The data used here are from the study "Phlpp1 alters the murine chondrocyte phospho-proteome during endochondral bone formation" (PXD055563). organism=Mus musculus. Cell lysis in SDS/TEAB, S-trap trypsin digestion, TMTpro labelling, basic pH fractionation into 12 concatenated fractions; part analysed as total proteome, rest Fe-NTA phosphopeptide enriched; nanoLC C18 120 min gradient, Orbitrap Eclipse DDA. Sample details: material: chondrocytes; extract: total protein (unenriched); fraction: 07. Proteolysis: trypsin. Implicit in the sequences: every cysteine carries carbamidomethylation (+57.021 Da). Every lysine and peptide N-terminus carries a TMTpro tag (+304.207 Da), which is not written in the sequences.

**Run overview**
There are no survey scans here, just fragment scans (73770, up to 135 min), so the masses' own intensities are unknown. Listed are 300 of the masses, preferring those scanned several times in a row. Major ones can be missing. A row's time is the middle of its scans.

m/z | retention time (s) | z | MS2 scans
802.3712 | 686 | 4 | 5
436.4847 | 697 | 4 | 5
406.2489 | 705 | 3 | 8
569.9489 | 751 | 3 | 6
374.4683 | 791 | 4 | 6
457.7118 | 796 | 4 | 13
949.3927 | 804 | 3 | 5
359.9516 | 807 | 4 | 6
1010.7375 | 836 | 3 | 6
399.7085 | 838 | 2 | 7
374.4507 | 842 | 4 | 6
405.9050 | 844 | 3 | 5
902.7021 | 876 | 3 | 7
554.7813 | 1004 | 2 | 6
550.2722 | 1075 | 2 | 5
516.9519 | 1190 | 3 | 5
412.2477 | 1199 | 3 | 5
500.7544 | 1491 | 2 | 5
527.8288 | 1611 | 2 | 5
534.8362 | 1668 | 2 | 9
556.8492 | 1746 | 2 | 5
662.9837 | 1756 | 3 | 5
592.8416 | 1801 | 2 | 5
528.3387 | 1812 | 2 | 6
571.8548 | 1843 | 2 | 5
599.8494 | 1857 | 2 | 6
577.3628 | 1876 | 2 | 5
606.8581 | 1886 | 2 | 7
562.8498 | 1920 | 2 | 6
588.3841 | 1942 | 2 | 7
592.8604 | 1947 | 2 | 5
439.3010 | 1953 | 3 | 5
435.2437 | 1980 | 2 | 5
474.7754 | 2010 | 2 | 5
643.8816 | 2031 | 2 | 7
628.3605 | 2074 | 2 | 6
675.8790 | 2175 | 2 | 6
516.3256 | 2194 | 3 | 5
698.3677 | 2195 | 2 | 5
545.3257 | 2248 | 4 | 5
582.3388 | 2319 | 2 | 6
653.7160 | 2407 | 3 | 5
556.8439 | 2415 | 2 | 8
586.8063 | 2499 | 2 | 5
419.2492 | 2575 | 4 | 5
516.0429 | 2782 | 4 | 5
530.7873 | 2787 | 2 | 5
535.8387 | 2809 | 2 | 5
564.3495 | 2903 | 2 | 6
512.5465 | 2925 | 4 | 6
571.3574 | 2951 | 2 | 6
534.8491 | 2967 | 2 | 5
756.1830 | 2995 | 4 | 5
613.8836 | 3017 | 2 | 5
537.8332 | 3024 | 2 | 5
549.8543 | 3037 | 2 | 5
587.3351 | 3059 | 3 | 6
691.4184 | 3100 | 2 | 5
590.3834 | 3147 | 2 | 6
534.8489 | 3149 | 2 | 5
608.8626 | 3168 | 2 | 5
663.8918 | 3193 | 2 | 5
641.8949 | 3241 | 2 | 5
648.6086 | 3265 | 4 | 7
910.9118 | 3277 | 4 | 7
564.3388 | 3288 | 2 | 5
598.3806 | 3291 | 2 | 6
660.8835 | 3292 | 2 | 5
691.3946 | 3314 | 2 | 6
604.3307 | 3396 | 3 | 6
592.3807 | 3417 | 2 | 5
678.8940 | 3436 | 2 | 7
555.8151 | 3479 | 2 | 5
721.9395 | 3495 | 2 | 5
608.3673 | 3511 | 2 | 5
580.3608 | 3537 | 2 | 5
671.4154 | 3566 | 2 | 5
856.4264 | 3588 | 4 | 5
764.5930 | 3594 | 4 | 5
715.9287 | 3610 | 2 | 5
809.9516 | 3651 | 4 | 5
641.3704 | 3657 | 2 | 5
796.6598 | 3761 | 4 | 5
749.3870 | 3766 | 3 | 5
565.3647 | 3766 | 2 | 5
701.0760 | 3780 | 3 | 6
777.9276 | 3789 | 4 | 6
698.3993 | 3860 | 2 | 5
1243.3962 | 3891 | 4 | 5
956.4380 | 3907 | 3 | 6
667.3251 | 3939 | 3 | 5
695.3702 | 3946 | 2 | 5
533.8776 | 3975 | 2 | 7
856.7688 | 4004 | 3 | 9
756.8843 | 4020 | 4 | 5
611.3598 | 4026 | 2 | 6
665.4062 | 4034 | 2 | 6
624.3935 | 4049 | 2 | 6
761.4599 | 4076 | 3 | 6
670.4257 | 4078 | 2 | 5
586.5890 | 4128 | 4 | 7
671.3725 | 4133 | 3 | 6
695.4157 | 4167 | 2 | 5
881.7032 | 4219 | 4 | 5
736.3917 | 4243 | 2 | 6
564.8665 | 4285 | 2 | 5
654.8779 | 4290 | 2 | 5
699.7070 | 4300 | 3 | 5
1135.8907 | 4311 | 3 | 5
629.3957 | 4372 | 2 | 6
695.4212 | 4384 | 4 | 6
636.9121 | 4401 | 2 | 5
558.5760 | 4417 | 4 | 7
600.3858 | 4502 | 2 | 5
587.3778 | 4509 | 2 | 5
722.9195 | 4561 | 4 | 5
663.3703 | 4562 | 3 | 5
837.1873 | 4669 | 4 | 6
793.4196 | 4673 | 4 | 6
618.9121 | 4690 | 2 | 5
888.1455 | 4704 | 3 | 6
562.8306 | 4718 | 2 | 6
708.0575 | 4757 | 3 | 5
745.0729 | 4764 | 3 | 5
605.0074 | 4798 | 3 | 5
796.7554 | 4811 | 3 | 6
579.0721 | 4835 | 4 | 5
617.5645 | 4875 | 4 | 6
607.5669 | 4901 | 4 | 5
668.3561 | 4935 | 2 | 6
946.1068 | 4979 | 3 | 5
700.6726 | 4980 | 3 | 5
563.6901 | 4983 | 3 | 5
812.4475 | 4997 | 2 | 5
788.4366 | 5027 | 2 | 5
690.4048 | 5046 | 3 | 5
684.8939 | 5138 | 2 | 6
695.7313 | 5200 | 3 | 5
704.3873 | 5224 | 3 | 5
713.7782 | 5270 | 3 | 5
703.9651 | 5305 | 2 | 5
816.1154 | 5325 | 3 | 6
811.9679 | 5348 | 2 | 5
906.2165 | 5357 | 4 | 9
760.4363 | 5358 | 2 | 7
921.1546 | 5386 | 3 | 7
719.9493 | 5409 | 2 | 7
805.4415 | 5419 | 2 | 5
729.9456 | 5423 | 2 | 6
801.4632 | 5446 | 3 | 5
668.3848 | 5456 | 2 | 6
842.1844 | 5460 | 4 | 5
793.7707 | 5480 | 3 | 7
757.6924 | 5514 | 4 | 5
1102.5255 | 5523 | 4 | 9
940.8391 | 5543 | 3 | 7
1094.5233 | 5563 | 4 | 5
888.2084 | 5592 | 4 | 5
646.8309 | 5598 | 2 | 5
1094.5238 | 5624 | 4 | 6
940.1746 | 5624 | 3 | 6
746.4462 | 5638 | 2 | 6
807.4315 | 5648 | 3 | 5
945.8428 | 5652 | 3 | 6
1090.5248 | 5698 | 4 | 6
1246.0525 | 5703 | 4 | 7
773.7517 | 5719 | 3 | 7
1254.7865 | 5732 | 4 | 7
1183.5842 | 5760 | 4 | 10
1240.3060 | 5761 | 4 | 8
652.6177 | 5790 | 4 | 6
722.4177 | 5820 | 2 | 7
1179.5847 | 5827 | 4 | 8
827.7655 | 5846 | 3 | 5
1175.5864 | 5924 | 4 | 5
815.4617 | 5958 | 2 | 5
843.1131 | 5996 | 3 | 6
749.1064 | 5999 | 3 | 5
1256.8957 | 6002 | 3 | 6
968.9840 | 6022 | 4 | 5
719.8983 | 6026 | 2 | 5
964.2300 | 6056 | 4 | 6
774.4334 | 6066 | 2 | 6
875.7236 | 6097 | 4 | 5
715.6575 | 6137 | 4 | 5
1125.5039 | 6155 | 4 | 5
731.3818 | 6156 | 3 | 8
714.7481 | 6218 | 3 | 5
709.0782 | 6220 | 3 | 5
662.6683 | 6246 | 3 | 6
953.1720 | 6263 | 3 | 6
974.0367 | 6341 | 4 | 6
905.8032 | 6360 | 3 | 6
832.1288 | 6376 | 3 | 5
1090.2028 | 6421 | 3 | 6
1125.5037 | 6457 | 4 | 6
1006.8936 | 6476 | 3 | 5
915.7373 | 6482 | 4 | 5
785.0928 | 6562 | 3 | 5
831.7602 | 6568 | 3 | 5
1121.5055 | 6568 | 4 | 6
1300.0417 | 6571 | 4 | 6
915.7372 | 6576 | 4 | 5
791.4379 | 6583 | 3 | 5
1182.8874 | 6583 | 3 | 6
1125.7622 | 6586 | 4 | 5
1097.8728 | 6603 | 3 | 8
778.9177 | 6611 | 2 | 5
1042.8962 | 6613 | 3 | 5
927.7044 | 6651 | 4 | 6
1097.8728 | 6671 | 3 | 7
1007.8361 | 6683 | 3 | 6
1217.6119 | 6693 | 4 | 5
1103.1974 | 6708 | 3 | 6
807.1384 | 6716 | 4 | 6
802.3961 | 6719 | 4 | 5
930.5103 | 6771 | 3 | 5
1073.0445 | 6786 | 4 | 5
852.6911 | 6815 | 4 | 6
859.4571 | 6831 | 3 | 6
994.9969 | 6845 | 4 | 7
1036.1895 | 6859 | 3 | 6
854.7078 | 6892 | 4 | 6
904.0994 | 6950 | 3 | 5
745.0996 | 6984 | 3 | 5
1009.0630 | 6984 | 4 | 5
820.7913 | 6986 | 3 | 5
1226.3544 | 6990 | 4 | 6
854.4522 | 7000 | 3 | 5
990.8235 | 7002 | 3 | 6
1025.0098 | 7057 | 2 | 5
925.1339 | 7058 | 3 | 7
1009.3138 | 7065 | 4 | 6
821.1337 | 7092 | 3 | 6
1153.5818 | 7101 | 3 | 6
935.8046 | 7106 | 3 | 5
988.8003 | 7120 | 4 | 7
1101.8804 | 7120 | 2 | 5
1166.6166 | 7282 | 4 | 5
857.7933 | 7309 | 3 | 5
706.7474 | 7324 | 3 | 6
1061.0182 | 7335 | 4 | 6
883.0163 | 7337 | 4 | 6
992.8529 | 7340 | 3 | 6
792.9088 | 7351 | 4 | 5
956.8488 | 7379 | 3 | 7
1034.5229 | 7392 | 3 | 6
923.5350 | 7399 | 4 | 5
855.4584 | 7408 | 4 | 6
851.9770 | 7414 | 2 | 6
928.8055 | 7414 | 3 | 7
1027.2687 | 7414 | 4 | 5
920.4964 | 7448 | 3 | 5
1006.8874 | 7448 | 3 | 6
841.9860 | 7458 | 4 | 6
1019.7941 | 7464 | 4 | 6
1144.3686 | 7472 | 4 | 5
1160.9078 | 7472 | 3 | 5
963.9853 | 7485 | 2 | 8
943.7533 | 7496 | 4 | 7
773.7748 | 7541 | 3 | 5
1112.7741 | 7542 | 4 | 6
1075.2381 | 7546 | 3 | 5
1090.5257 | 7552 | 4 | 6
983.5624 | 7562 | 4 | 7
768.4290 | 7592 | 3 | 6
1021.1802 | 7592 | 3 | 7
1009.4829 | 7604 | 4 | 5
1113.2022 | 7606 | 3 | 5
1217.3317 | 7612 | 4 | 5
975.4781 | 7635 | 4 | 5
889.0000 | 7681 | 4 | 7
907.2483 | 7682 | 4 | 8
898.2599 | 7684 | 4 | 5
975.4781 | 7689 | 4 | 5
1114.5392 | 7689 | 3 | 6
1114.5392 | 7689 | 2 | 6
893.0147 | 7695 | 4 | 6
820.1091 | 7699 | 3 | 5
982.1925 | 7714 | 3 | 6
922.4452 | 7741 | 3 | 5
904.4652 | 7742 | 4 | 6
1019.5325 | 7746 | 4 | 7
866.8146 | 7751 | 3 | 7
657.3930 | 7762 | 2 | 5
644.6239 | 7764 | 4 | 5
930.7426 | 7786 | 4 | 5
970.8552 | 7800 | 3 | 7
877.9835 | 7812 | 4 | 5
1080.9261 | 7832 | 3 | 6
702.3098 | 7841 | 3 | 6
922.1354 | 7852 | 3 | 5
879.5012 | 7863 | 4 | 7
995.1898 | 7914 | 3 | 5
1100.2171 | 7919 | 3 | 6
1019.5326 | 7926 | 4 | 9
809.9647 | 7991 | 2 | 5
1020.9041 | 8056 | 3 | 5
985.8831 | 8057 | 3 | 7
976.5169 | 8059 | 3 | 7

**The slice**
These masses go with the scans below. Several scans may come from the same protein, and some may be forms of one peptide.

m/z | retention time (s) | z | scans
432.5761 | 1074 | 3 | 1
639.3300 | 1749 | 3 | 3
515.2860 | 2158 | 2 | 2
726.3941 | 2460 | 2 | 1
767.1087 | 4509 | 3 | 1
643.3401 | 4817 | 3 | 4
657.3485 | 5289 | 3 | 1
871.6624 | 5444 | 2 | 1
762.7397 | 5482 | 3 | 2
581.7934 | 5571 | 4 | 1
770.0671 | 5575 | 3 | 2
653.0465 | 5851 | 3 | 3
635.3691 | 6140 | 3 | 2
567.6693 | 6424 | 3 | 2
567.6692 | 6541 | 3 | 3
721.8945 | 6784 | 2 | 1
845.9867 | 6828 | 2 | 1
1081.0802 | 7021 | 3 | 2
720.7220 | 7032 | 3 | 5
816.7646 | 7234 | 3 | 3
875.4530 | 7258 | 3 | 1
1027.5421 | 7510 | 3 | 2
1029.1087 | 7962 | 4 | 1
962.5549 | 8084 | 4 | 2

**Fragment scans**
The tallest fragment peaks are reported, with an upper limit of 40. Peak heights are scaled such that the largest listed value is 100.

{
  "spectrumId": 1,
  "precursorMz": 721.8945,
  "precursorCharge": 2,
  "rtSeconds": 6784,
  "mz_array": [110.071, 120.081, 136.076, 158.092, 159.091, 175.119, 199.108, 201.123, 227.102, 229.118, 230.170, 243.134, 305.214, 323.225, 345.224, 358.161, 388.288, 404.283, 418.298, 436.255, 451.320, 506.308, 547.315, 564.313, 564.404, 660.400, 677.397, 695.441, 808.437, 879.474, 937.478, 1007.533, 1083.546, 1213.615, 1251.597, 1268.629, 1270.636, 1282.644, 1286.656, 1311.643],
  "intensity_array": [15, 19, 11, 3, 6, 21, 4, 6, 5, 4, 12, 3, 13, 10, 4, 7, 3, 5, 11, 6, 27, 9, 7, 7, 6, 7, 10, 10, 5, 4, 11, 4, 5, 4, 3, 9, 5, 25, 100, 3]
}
Proposed sequence: MQIMEFLAR (0.99)
From: Necdin (Ndn, P25233)
Ion assignments: y1 (175.119); immonium F (120.081); intact tag (305.214); b5 (937.478); b3 (677.397); y4 (506.308); b2 (564.313); b1 (436.255); b4 (808.437); y8 (1007.533); y7 (879.474); y1-NH3 (158.092)

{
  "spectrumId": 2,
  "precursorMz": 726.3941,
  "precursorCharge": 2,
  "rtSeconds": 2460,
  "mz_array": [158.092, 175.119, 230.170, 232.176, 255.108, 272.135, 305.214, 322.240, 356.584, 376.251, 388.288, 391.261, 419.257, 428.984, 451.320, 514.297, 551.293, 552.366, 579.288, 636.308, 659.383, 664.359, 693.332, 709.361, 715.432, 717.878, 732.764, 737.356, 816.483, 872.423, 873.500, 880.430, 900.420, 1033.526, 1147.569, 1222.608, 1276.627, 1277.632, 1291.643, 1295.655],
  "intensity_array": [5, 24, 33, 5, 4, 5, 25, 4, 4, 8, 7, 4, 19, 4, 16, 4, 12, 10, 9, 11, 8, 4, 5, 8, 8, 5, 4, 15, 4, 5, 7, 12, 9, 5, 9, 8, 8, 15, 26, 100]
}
Proposed sequence: NCGTYTK (0.99)
From: Ectonucleotide pyrophosphatase/phosphodiesterase family member 1 (Enpp1, P06802)
Ion assignments: intact tag (305.214); b1 (419.257); y1 (451.320); b4 (737.356); a2 (551.293); b3 (636.308); y2 (552.366); b2 (579.288); b5 (900.420); a4 (709.361); y3 (715.432); y5 (873.500); a5 (872.423); y6 (1033.526); parent-NH3++ (717.878); a1 (391.261); y4 (816.483)

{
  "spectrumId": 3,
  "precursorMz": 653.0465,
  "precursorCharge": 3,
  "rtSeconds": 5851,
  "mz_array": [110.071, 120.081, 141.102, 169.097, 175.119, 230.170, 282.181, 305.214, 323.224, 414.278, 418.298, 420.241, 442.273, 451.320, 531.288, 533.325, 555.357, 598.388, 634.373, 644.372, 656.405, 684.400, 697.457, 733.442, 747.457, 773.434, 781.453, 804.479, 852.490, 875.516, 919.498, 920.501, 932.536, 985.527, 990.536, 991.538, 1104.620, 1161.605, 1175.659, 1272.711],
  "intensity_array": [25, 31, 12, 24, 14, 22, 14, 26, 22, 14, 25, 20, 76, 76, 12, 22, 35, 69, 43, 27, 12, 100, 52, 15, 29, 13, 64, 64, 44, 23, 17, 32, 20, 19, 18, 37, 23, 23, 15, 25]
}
Proposed sequence: ISELGAGN[Deamidated]GGVVFK (0.95)
From: Dual specificity mitogen-activated protein kinase kinase 1 (Map2k1, P31938)
Ion assignments: y1 (451.320); y2 (598.388); b5 (804.479); y3 (697.457); b3 (634.373); immonium F (120.081); b4 (747.457); intact tag (305.214); b1 (418.298); b10 (1161.605); b6 (875.516); b7 (932.536)

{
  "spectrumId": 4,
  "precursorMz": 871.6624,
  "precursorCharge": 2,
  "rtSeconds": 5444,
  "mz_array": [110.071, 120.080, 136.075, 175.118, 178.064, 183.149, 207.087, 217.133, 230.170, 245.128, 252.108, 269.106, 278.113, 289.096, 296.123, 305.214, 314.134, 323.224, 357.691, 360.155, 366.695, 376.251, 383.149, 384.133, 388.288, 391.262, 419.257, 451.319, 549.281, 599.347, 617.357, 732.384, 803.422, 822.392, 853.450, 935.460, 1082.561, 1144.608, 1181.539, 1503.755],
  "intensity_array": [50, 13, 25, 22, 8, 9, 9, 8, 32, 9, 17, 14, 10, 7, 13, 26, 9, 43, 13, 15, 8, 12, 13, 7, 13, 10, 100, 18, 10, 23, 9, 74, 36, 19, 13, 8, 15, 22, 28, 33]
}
Proposed sequence: no confident match

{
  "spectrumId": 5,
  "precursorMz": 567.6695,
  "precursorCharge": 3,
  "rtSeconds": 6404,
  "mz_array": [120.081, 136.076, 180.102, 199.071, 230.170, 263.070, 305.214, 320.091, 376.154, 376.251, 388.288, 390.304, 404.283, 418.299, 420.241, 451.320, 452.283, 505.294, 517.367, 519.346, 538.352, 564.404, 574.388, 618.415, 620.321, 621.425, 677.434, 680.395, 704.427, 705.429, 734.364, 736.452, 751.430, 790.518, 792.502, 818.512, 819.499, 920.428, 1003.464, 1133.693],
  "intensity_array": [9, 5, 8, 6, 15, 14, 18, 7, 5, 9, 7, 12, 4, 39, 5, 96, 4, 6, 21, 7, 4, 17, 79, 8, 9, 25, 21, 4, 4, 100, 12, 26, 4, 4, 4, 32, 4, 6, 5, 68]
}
Proposed sequence: LVGMLM[Oxidation]DGLK (0.99)
From: Ectonucleotide pyrophosphatase/phosphodiesterase family member 1 (Enpp1, P06802)
Ion assignments: b4 (705.429); y1 (451.320); b3 (574.388); b1 (418.299); b5 (818.512); y4 (736.452); y3 (621.425); b2 (517.367); a4 (677.434); intact tag (305.214); y2 (564.404); internal M[Oxidation]D (263.070); a1 (390.304); internal M[Oxidation]DG (320.091); internal LM[Oxidation]D (376.154); a5 (790.518)

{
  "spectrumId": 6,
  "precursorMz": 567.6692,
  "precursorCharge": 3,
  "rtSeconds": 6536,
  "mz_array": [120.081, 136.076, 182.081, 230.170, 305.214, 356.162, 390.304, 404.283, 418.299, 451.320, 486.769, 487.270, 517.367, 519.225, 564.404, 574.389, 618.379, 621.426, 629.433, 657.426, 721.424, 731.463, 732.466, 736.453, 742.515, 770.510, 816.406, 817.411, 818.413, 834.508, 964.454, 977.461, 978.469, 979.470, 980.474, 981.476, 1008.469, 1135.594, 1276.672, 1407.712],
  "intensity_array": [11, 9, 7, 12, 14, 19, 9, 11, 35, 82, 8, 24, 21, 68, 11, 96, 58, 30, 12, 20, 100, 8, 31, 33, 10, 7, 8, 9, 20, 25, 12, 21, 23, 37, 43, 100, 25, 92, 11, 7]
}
The same precursor as scan 5, but 2 min later. A modification may sit on another residue here, which would move the fragments between the two sites. The peaks in common include scan 5's b1, b2, b3, y1, y2, y3 and y4.
Proposed sequence: LVGM[Oxidation]LMDGLK (0.99)
From: Ectonucleotide pyrophosphatase/phosphodiesterase family member 1 (Enpp1, P06802)
Ion assignments: b4 (721.424); b3 (574.389); y1 (451.320); b1 (418.299); y4 (736.453); y3 (621.426); b5 (834.508); b2 (517.367); b4-CH4SO (657.426); intact tag (305.214); y2 (564.404); a1 (390.304); b5-CH4SO (770.510)

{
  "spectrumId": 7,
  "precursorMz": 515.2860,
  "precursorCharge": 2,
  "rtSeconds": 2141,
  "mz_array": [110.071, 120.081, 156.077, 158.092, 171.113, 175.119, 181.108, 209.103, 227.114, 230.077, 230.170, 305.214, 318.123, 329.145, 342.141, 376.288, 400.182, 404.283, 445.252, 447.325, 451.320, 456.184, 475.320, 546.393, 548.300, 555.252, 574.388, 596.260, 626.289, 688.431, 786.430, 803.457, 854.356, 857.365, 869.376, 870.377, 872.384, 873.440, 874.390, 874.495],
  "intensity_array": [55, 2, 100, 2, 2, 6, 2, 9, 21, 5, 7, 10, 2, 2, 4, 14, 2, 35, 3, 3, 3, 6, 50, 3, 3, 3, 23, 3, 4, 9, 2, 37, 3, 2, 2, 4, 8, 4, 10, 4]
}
Proposed sequence: VAVNDAH (0.99)
From: Galectin-3 (Lgals3, P16110)
Ion assignments: y1 (156.077); immonium H (110.071); b2 (475.320); b5 (803.457); b1 (404.283); b3 (574.388); y2 (227.114); a1 (376.288); intact tag (305.214); y2-H2O (209.103); b4 (688.431); y4 (456.184); internal ND (230.077); y3 (342.141); y6 (626.289); b6 (874.495); a3 (546.393); a2 (447.325); y5 (555.252); internal VND (329.145); b5-NH3 (786.430); internal AVND (400.182); internal AV (171.113)

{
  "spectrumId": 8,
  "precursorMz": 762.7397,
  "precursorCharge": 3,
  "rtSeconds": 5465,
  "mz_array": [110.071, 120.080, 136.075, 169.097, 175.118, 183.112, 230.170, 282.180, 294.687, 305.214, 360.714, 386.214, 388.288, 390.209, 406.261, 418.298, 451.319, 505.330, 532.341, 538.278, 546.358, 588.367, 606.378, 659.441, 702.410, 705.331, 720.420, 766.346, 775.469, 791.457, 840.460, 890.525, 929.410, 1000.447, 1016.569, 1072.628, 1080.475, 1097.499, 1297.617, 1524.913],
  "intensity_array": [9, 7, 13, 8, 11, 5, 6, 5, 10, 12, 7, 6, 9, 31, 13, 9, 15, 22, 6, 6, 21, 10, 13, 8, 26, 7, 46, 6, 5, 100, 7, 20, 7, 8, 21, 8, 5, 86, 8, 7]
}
Proposed sequence: TVTNAVVTVPAYFNDSQR (0.99)
From: Heat shock cognate 71 kDa protein (Hspa8, P63017)
Ion assignments: b5 (791.457); y9 (1097.499); b4 (720.420); y3 (390.209); b4-H2O (702.410); b2 (505.330); b6 (890.525); immonium Y (136.075); b1 (406.261); b3 (606.378); intact tag (305.214); y1 (175.118); b3-H2O (588.367); b8-H2O (1072.628); internal PA (169.097); y8 (1000.447); y11 (1297.617); immonium F (120.080); y7 (929.410); y6 (766.346); y9-NH3 (1080.475)

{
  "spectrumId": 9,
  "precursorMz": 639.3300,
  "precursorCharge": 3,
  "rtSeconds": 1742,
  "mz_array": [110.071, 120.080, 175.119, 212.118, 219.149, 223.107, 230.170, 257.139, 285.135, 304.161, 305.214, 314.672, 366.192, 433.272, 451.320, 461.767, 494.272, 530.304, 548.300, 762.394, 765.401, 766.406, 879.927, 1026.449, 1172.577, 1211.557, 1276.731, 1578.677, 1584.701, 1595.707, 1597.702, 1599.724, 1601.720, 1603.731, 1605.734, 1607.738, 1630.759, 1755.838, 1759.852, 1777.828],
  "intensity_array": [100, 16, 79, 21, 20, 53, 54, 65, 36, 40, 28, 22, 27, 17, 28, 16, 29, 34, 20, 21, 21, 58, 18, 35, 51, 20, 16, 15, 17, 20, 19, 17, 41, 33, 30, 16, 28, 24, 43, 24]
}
Proposed sequence: QDNNW[Dioxidation]GKEER (0.40); or other (0.60)
From: Galectin-3 (Lgals3, P16110), if the peptide is right
Ion assignments: y1 (175.119); y2 (304.161); intact tag (305.214); b2 (548.300); b1 (433.272); y5++ (461.767)

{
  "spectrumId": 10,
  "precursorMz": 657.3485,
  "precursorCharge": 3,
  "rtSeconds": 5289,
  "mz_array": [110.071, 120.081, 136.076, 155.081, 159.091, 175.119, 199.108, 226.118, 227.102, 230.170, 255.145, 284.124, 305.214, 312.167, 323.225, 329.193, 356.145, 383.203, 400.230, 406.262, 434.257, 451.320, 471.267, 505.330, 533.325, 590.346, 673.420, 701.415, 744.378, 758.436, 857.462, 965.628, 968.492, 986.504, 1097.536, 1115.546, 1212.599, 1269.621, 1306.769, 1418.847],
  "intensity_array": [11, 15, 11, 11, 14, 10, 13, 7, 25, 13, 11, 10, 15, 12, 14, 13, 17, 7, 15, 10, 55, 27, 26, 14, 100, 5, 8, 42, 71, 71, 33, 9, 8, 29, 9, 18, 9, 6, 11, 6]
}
Proposed sequence: EVPAGPEELSWAAGPR (0.99)
From: ATP-binding cassette sub-family B member 6 (Abcb6, Q9DC29)
Ion assignments: b2 (533.325); y7 (744.378); b5 (758.436); b1 (434.257); b4 (701.415); y8 (857.462); y9 (986.504); y5 (471.267); internal PE (227.102); y10 (1115.546); internal PEE (356.145); y4 (400.230); intact tag (305.214); immonium W (159.091); a2 (505.330); y3 (329.193); internal PE-CO (199.108); y3-NH3 (312.167); internal GP (155.081); y2-NH3 (255.145); y1 (175.119); a1 (406.262); internal GPE (284.124); y10-H2O (1097.536); y11 (1212.599); a4 (673.420); y9-H2O (968.492); y4-NH3 (383.203); internal PAG (226.118); y12 (1269.621)

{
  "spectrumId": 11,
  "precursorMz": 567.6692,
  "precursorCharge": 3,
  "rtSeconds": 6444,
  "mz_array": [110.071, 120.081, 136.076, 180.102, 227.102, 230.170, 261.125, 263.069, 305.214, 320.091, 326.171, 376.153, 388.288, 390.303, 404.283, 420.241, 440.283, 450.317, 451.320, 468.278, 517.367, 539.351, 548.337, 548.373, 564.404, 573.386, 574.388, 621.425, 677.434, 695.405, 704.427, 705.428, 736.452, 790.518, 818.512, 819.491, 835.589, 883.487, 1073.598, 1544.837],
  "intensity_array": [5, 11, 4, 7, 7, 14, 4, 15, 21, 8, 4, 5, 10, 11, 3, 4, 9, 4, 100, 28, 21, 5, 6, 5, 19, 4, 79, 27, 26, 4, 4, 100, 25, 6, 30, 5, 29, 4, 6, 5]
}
The same precursor as scan 6, but 2 min earlier. A modification may sit on another residue here, which would move the fragments between the two sites. Shared peaks include that scan's b2, b3, y1, y2, y3 and y4.
Proposed sequence: LVGMLM[Oxidation]DGLK (0.99)
From: Ectonucleotide pyrophosphatase/phosphodiesterase family member 1 (Enpp1, P06802)
Ion assignments: y1 (451.320); b4 (705.428); b3 (574.388); b5 (818.512); y3 (621.425); a4 (677.434); y4 (736.452); intact tag (305.214); b2 (517.367); y2 (564.404); internal M[Oxidation]D (263.069); a1 (390.303); internal M[Oxidation]DG (320.091); a5 (790.518); b8-CH4SO (1073.598); internal LM[Oxidation]D (376.153); y5-CH4SO (819.491); y5 (883.487); internal LM[Oxidation] (261.125)

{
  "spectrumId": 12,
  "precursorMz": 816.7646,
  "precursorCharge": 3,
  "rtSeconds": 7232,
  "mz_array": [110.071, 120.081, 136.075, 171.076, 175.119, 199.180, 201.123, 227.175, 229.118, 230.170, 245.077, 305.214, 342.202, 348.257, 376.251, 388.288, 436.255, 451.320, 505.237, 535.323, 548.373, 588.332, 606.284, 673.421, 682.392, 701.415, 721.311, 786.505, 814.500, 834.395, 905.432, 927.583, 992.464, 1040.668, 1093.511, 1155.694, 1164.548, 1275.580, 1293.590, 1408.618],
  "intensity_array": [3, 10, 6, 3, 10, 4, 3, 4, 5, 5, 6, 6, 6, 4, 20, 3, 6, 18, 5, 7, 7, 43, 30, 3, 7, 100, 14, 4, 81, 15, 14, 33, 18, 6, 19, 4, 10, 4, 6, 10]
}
Proposed sequence: APDIILLDEATSALDTSNER (0.99)
From: ATP-binding cassette sub-family B member 6 (Abcb6, Q9DC29)
Ion assignments: b4 (701.415); b5 (814.500); b3 (588.332); b6 (927.583); y5 (606.284); b1 (376.251); y10 (1093.511); y9 (992.464); y7 (834.395); y6 (721.311); y8 (905.432); y13 (1408.618); y11 (1164.548); y1 (175.119); y12 (1293.590); internal DII (342.202); intact tag (305.214); b7 (1040.668); internal DE (245.077); internal DI (229.118); y4 (505.237); internal II-CO (199.180); internal II (227.175); a5 (786.505); y12-H2O (1275.580); a1 (348.257); b8 (1155.694); internal DI-CO (201.123); a4 (673.421)

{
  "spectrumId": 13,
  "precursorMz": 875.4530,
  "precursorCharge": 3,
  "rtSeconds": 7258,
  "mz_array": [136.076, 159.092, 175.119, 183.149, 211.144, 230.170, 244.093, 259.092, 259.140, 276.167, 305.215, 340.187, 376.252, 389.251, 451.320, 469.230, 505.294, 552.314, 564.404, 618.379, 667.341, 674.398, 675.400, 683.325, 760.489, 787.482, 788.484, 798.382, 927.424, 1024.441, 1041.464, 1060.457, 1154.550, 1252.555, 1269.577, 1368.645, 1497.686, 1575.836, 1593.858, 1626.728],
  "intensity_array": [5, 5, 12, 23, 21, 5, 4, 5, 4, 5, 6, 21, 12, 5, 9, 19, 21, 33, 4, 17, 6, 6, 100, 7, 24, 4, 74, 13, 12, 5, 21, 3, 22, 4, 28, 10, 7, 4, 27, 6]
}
Proposed sequence: AELGIPLEEVDLNEMDYLTR (0.99)
From: Isopentenyl-diphosphate Delta-isomerase 1 (Idi1, P58044)
Ion assignments: b4 (675.400); b5 (788.484); y4 (552.314); y10 (1269.577); a5 (760.489); internal IP-CO (183.149); y9 (1154.550); b2 (505.294); internal PLE (340.187); y8 (1041.464); internal IP (211.144); internal PLEE (469.230); b3 (618.379); y6 (798.382); b1 (376.252); y1 (175.119); y7 (927.424); y11 (1368.645); internal PLEEVD (683.325); y12 (1497.686); y5 (667.341); intact tag (305.215); y13 (1626.728); internal EE (259.092); y2 (276.167); immonium Y (136.076); y3 (389.251); y8-NH3 (1024.441); y2-NH3 (259.140); y10-NH3 (1252.555); internal NE (244.093)

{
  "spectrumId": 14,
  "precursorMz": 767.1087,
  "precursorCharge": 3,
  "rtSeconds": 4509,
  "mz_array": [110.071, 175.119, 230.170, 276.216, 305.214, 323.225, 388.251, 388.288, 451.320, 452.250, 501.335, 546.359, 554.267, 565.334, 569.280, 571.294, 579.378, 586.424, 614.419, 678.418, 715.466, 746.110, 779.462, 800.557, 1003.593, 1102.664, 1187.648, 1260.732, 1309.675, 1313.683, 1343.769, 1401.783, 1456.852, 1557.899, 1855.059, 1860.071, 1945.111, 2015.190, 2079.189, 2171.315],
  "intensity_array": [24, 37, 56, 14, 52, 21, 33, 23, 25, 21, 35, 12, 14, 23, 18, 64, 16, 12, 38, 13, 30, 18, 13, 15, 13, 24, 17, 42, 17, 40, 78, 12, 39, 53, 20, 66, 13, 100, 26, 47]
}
Proposed sequence: M[Oxidation]LITIM[Oxidation]GTVKPNANR (0.99)
From: Galectin-3 (Lgals3, P16110)
Ion assignments: y10-CH4SO (1343.769); y5 (571.294); y12-CH4SO (1557.899); intact tag (305.214); y9 (1260.732); y11-CH4SO (1456.852); b3-CH4SO (614.419); y1 (175.119); b2-CH4SO (501.335); b4-CH4SO (715.466); y7 (1102.664); b2 (565.334); b1 (452.250); y5-NH3 (554.267); y6 (1003.593); b4 (779.462); b3 (678.418)

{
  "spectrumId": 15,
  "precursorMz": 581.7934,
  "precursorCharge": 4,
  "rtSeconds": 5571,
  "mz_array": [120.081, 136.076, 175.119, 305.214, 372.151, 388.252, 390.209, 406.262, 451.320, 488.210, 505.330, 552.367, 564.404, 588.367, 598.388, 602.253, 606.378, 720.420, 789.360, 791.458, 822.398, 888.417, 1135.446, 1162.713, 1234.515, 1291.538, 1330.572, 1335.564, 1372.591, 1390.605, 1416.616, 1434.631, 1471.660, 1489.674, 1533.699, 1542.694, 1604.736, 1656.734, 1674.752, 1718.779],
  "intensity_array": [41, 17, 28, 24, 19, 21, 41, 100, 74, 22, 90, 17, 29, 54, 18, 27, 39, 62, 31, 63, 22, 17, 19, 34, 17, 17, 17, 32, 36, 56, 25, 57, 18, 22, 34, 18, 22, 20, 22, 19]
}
Against scan 8, this peptide measures about 37.95 Da heavier. Recurring here: scan 8's b1, b2, b3, b4, b5, y1 and y3. Shifted by that mass: scan 8's y9 to 1135.446, y11 to 1335.564.
Proposed sequence: TVTNAVVTVPAYFNDSQR plus a calcium ion in place of two protons (+37.947 Da), site not determined (0.90)
From: Heat shock cognate 71 kDa protein (Hspa8, P63017)
Ion assignments: b1 (406.262); b2 (505.330); b5 (791.458); b4 (720.420); y12 (1434.631); b3-H2O (588.367); immonium F (120.081); y3 (390.209); b3 (606.378); y13 (1533.699); y11 (1335.564); y1 (175.119); y12-H2O (1416.616); intact tag (305.214); y14 (1604.736); y15 (1718.779); y9 (1135.446); immonium Y (136.076); y10 (1234.515)

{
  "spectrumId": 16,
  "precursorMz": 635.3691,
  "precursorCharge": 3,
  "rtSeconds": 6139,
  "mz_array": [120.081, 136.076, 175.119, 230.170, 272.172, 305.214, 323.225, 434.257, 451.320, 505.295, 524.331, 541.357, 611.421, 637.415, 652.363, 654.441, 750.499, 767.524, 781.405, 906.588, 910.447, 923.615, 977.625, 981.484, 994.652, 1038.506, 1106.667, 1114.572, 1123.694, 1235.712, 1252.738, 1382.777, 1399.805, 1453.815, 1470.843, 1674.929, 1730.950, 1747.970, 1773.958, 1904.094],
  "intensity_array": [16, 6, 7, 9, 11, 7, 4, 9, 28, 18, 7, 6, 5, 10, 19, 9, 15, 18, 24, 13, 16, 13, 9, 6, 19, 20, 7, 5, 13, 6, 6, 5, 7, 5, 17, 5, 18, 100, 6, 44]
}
Proposed sequence: EAFEEAGVLLLRPR (0.99)
From: Acyl-coenzyme A diphosphatase NUDT19 (Nudt19, P11930)
Ion assignments: parent (1904.094); b4 (781.405); b7 (1038.506); y9 (994.652); b3 (652.363); y6 (767.524); b2 (505.295); y13 (1470.843); b5 (910.447); immonium F (120.081); y6-NH3 (750.499); y8 (923.615); y8-NH3 (906.588); y10 (1123.694); y2 (272.172); y5-NH3 (637.415); y5 (654.441); b1 (434.257); y9-NH3 (977.625); intact tag (305.214); y4-NH3 (524.331); y10-NH3 (1106.667); y12 (1399.805); y1 (175.119); b6 (981.484); y4 (541.357); y11 (1252.738); y11-NH3 (1235.712); y13-NH3 (1453.815); y12-NH3 (1382.777)

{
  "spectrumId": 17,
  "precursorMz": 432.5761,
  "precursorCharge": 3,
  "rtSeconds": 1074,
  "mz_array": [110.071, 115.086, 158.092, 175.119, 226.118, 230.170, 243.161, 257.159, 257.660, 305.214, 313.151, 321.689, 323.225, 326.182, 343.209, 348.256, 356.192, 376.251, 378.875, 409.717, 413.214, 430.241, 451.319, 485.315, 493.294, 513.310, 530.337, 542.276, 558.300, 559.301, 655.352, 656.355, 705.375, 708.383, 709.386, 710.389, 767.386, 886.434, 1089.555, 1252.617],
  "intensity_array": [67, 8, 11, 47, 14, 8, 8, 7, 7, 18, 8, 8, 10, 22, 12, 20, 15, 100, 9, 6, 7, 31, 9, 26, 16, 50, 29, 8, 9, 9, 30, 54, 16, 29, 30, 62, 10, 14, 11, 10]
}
Proposed sequence: AHQPQSPAR (0.99)
From: Necdin (Ndn, P25233)
Ion assignments: b1 (376.251); immonium H (110.071); b2 (513.310); y1 (175.119); y4 (430.241); y6 (655.352); a2 (485.315); y3-NH3 (326.182); a1 (348.256); intact tag (305.214); internal QP (226.118); y3 (343.209); y1-NH3 (158.092); y5 (558.300); internal PQS (313.151); y4-NH3 (413.214); b2++ (257.159)

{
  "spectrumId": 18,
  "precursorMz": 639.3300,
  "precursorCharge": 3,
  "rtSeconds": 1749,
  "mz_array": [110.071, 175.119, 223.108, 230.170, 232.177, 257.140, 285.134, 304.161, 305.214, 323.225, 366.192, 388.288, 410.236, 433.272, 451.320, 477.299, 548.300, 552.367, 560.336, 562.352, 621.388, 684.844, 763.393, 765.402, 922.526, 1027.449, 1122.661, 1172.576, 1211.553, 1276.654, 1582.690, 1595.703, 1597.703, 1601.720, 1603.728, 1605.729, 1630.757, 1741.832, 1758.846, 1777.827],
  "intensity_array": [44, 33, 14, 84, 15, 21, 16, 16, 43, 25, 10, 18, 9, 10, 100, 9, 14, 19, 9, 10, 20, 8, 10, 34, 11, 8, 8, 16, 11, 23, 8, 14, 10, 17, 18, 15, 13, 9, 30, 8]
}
Proposed sequence: QDNNW[Dioxidation]GKEER (0.40); or other (0.60)
From: Galectin-3 (Lgals3, P16110), if the peptide is right
Ion assignments: intact tag (305.214); y1 (175.119); y2 (304.161); b2 (548.300); y5 (922.526); b1 (433.272); y8++ (684.844)

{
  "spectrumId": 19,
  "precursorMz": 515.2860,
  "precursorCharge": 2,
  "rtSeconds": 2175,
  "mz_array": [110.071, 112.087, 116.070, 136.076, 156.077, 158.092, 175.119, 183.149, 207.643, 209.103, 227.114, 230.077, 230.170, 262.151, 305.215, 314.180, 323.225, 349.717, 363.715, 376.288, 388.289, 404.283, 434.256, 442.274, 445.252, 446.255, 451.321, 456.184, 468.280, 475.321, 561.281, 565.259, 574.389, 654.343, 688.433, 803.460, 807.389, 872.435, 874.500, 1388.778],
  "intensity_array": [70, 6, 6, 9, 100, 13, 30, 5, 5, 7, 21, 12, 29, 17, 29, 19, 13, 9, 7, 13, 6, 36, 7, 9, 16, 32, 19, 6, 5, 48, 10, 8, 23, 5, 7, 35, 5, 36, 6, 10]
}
The same precursor as scan 7. Recurring here: that scan's b2, b3, b4, b5, b6, y1, y2 and y4.
Proposed sequence: VAVNDAH (0.99)
From: Galectin-3 (Lgals3, P16110)
Ion assignments: y1 (156.077); immonium H (110.071); b2 (475.321); b1 (404.283); b5 (803.460); intact tag (305.215); b3 (574.389); y2 (227.114); a1 (376.288); internal ND (230.077); y2-H2O (209.103); b4 (688.433); b6 (874.500); y4 (456.184)

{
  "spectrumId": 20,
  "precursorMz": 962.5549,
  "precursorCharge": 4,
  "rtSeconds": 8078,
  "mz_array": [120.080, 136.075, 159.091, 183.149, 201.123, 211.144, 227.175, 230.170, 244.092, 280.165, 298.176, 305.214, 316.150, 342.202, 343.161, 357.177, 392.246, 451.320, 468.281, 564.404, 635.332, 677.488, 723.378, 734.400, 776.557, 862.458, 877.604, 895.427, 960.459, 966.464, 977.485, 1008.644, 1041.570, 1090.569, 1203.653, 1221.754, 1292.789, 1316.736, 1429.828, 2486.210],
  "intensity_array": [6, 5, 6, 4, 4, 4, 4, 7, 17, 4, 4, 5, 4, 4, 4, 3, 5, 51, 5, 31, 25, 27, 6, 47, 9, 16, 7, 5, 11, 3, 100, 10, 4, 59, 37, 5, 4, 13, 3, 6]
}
Proposed sequence: SENVQDLLLLDVTPLSLGIETAGGVMTVLIK (0.99)
From: Heat shock cognate 71 kDa protein (Hspa8, P63017)
Ion assignments: b6 (977.485); b7 (1090.569); y1 (451.320); b4 (734.400); b8 (1203.653); y2 (564.404); y3 (677.488); b3 (635.332); internal EN (244.092); b5 (862.458); b9 (1316.736); b6-NH3 (960.459); y6 (1008.644); y4 (776.557); y5 (877.604); y9 (1221.754); b1 (392.246); intact tag (305.214); internal PLSLG (468.281); internal VTP (298.176); internal LL (227.175); internal ENV (343.161); internal VTP-H2O (280.165); internal DLL (342.202); internal VT (201.123); y10 (1292.789); internal DVT (316.150); internal PL-CO (183.149); internal PL (211.144); b10 (1429.828); internal QDL (357.177)

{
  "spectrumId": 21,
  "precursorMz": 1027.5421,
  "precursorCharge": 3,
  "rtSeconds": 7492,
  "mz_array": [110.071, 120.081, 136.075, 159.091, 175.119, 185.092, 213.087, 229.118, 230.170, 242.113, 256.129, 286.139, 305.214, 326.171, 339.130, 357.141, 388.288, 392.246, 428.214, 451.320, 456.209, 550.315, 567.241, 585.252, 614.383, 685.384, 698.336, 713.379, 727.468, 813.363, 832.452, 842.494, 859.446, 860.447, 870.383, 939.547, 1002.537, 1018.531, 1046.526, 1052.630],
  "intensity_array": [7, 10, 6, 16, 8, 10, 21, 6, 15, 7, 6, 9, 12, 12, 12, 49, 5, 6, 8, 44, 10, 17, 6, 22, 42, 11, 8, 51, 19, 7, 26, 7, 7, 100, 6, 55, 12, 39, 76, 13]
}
Proposed sequence: SGTYFWPGSDVEIDGILPDIYK (0.99)
From: Ectonucleotide pyrophosphatase/phosphodiesterase family member 1 (Enpp1, P06802)
Ion assignments: b5 (860.447); b6 (1046.526); y5 (939.547); b4 (713.379); internal PGSD (357.141); y1 (451.320); y2 (614.383); a6 (1018.531); a5 (832.452); internal PGSDVE (585.252); internal PD (213.087); y3 (727.468); b3 (550.315); immonium W (159.091); y6 (1052.630); internal LPD (326.171); intact tag (305.214); a4 (685.384); internal PD-CO (185.092); internal PGSDV (456.209); immonium F (120.081); internal IDG (286.139); y4 (842.494); internal PGS (242.113); b1 (392.246); immonium Y (136.075); internal VE (229.118)

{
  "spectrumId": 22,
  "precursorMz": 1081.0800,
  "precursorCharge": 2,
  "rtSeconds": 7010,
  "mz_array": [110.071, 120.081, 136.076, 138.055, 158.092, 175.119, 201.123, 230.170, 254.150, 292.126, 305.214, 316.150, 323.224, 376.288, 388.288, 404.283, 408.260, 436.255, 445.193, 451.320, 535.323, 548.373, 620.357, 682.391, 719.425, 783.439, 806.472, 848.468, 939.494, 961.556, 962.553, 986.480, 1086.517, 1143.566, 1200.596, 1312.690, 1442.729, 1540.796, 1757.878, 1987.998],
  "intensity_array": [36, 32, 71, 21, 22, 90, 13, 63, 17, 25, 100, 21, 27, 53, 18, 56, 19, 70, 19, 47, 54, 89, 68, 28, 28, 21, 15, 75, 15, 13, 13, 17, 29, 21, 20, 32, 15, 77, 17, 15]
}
Proposed sequence: VTDVELITGLSFYQDR with an M+1 precursor (0.90)
From: Ectonucleotide pyrophosphatase/phosphodiesterase family member 1 (Enpp1, P06802)
Ion assignments: intact tag (305.214); y1 (175.119); y13 (1540.796); b5 (848.468); immonium Y (136.076); b3 (620.357); b1 (404.283); a1 (376.288); y11 (1312.690); immonium F (120.081); y9 (1086.517); b4 (719.425); internal YQ (292.126); y1-NH3 (158.092); internal TDV (316.150); internal TDVE (445.193); b6 M+1 (962.553); b6 (961.556); internal LS (201.123)

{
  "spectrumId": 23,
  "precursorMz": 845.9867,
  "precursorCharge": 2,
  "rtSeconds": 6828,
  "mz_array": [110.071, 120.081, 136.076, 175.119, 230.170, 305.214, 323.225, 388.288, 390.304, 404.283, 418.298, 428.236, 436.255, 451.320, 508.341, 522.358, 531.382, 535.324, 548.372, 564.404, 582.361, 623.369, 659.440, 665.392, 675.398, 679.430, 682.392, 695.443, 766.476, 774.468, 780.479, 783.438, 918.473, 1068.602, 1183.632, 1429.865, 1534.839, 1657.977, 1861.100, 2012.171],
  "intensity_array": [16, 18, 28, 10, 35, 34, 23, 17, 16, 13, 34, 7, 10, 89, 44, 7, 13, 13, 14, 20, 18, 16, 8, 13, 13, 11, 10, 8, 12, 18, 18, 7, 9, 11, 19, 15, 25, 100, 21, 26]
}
Proposed sequence: LLQDFFN[Deamidated]GK (0.99)
From: Heat shock cognate 71 kDa protein (Hspa8, P63017) (or a close relative)
Ion assignments: y1 (451.320); y2 (508.341); intact tag (305.214); b1 (418.298); b7 (1183.632); immonium F (120.081); b4 (774.468); a1 (390.304); y3 (623.369); b2 (531.382); b6 (1068.602); b3 (659.440)

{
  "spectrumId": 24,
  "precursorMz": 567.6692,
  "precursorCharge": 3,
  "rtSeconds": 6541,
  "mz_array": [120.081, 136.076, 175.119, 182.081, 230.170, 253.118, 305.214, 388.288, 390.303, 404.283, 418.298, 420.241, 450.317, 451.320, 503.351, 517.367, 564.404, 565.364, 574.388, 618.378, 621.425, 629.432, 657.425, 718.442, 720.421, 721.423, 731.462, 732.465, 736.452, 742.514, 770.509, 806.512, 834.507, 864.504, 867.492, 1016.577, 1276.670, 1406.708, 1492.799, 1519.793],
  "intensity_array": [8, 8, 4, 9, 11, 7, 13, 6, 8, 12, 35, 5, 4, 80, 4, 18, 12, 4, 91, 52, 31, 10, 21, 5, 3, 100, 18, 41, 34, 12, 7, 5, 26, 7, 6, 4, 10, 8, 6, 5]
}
The same precursor as scan 6 and at about the same time. Shared peaks include scan 6's b2, b3, b4, b5, y1, y2, y3 and y4.
Proposed sequence: LVGM[Oxidation]LMDGLK (0.99)
From: Ectonucleotide pyrophosphatase/phosphodiesterase family member 1 (Enpp1, P06802)
Ion assignments: b4 (721.423); b3 (574.388); y1 (451.320); b1 (418.298); y4 (736.452); y3 (621.425); b5 (834.507); b4-CH4SO (657.425); b2 (517.367); intact tag (305.214); y2 (564.404); a1 (390.303); b5-CH4SO (770.509); y5 (867.492); a5 (806.512); y4-H2O (718.442); b7-CH4SO (1016.577)

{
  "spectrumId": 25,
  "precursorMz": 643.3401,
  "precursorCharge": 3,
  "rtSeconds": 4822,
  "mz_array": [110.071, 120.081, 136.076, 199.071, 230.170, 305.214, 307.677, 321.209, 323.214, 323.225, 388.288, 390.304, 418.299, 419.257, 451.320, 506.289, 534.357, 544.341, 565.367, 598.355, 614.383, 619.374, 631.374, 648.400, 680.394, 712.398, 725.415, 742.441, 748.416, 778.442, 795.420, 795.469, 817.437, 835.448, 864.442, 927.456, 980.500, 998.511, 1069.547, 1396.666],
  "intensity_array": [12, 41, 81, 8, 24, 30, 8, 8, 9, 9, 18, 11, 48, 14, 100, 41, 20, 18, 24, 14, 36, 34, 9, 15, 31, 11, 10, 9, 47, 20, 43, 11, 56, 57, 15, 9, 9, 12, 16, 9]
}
Proposed sequence: NSLESYAFNM[Oxidation]K (0.99)
From: Heat shock cognate 71 kDa protein (Hspa8, P63017)
Ion assignments: y1 (451.320); immonium Y (136.076); b5 (835.448); b5-H2O (817.437); b4 (748.416); immonium F (120.081); b2 (506.289); b3 (619.374); intact tag (305.214); y2-CH4SO (534.357); b7 (1069.547); y3-CH4SO (648.400); b1 (419.257); y2 (598.355); b6 (998.511); y3 (712.398); y4-CH4SO (795.469); b6-H2O (980.500)

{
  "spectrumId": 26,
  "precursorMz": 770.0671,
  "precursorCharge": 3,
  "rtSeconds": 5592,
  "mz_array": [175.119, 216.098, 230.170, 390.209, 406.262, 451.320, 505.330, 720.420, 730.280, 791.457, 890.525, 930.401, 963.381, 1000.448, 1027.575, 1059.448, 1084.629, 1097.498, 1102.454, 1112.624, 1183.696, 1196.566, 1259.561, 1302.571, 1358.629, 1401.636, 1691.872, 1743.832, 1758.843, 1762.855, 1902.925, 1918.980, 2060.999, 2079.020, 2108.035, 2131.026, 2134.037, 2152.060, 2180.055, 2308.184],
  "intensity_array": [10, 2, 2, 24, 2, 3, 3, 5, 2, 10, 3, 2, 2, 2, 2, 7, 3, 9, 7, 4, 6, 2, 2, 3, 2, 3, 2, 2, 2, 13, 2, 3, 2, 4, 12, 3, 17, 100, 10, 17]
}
Proposed sequence: no confident match

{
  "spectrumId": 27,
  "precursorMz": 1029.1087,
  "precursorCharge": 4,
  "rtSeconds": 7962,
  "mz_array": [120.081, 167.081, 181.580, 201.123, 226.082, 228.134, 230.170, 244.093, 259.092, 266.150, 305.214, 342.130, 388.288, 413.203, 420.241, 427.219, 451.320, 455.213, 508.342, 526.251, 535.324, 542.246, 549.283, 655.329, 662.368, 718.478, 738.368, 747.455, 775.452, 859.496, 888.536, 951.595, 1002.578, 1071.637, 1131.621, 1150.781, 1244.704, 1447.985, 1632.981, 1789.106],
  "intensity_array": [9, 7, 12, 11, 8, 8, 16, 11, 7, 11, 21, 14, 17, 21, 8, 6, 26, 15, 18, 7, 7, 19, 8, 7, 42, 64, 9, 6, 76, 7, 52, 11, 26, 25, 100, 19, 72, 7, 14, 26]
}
Proposed sequence: DELLLNELPSVEELTVILPEDIALKPLGK (0.99)
From: H/ACA ribonucleoprotein complex non-core subunit NAF1 (Naf1, Q3UMQ8)
Ion assignments: b7 (1131.621); b4 (775.452); b8 (1244.704); y4 (718.478); b5 (888.536); b3 (662.368); y1 (451.320); b6 (1002.578); y11 (1789.106); intact tag (305.214); internal PSVE (413.203); internal PSVEE (542.246); y5 (1150.781); y2 (508.342); internal LPED (455.213); internal PED (342.130); y12++ (951.595); internal TV (201.123); internal NE (244.093); internal LN (228.134); b1 (420.241); b2 (549.283); internal NE-H2O (226.082); y8 (1447.985); internal PEDIA (526.251); internal EE (259.092); internal PSVEEL (655.329); a4 (747.455); internal ELPS (427.219)

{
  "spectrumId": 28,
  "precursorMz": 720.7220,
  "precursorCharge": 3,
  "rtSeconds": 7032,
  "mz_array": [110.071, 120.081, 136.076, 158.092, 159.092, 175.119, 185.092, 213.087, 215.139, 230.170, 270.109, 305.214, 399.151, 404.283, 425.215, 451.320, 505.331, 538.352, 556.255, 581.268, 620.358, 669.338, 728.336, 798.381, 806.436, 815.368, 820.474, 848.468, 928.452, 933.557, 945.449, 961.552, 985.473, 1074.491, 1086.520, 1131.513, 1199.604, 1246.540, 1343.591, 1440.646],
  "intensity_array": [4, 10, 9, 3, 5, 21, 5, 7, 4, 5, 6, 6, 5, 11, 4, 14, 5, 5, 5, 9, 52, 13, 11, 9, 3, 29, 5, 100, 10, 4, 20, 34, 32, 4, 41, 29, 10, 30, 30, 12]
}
Proposed sequence: VTDVELITGLSFYQDR (0.99)
From: Ectonucleotide pyrophosphatase/phosphodiesterase family member 1 (Enpp1, P06802)
Ion assignments: b5 (848.468); b3 (620.358); y9 (1086.520); b6 (961.552); y8 (985.473); y6 (815.368); y1 (175.119); y5 (728.336); b1 (404.283); y7 (928.452); y10 (1199.604); immonium F (120.081); y4 (581.268); immonium Y (136.076); intact tag (305.214); b2 (505.331); a5 (820.474); internal IT (215.139); a6 (933.557); y1-NH3 (158.092)

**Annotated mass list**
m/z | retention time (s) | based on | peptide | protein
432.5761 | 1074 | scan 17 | AHQPQSPAR | Ndn
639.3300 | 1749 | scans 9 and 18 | QDNNW[Dioxidation]GKEER (only a guess) | Lgals3, if the peptide is right
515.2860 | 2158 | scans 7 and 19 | VAVNDAH | Lgals3
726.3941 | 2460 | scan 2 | NCGTYTK | Enpp1
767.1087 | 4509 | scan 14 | M[Oxidation]LITIM[Oxidation]GTVKPNANR | Lgals3
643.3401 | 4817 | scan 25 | NSLESYAFNM[Oxidation]K | Hspa8
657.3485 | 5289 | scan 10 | EVPAGPEELSWAAGPR | Abcb6
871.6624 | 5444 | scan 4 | no label | -
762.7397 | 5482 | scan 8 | TVTNAVVTVPAYFNDSQR | Hspa8
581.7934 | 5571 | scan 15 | TVTNAVVTVPAYFNDSQR with a calcium ion in place of two protons (+37.947 Da) (unlocalised) | Hspa8
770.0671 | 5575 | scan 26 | no label | -
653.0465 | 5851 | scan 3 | ISELGAGN[Deamidated]GGVVFK | Map2k1
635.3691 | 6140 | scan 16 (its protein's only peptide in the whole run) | EAFEEAGVLLLRPR | Nudt19 (rests on one peptide)
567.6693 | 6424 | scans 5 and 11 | LVGMLM[Oxidation]DGLK | Enpp1
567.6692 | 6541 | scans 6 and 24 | LVGM[Oxidation]LMDGLK | Enpp1
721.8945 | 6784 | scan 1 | MQIMEFLAR | Ndn
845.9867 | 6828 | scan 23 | LLQDFFN[Deamidated]GK | Hspa8 (or a close relative)
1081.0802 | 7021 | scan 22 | VTDVELITGLSFYQDR with an M+1 precursor | Enpp1
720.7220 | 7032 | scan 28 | VTDVELITGLSFYQDR | Enpp1
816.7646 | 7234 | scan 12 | APDIILLDEATSALDTSNER | Abcb6
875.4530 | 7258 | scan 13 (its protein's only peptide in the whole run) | AELGIPLEEVDLNEMDYLTR | Idi1 (rests on one peptide)
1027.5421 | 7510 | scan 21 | SGTYFWPGSDVEIDGILPDIYK | Enpp1
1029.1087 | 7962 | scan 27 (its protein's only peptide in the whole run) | DELLLNELPSVEELTVILPEDIALKPLGK | Naf1 (rests on one peptide)
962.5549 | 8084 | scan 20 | SENVQDLLLLDVTPLSLGIETAGGVMTVLIK | Hspa8

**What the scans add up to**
- Scans 1 and 17: 2 peptides of Necdin (Ndn, P25233). These scans cover residues 83-91 and 277-285 of its 325 residues.
- Scans 2, 5, 6, 11, 21, 22, 24 and 28: 4 peptides of Ectonucleotide pyrophosphatase/phosphodiesterase family member 1 (Enpp1, P06802). These scans cover residues 222-228, 299-320, 381-390 and 870-885 of its 906 residues.
- Scans 7, 14 and 19: 2 peptides of Galectin-3 (Lgals3, P16110). These scans cover residues 144-158 and 225-231 of its 264 residues. Scans 9 and 18 may belong here too.
- Scans 8, 15, 20, 23 and 25: 4 peptides of Heat shock cognate 71 kDa protein (Hspa8, P63017). These scans cover residues 138-155, 349-357, 385-415 and 540-550 of its 646 residues. 1 of the peptides could also come from a close relative.
- Scans 10 and 12: 2 peptides of ATP-binding cassette sub-family B member 6 (Abcb6, Q9DC29). These scans cover residues 54-69 and 744-763 of its 842 residues.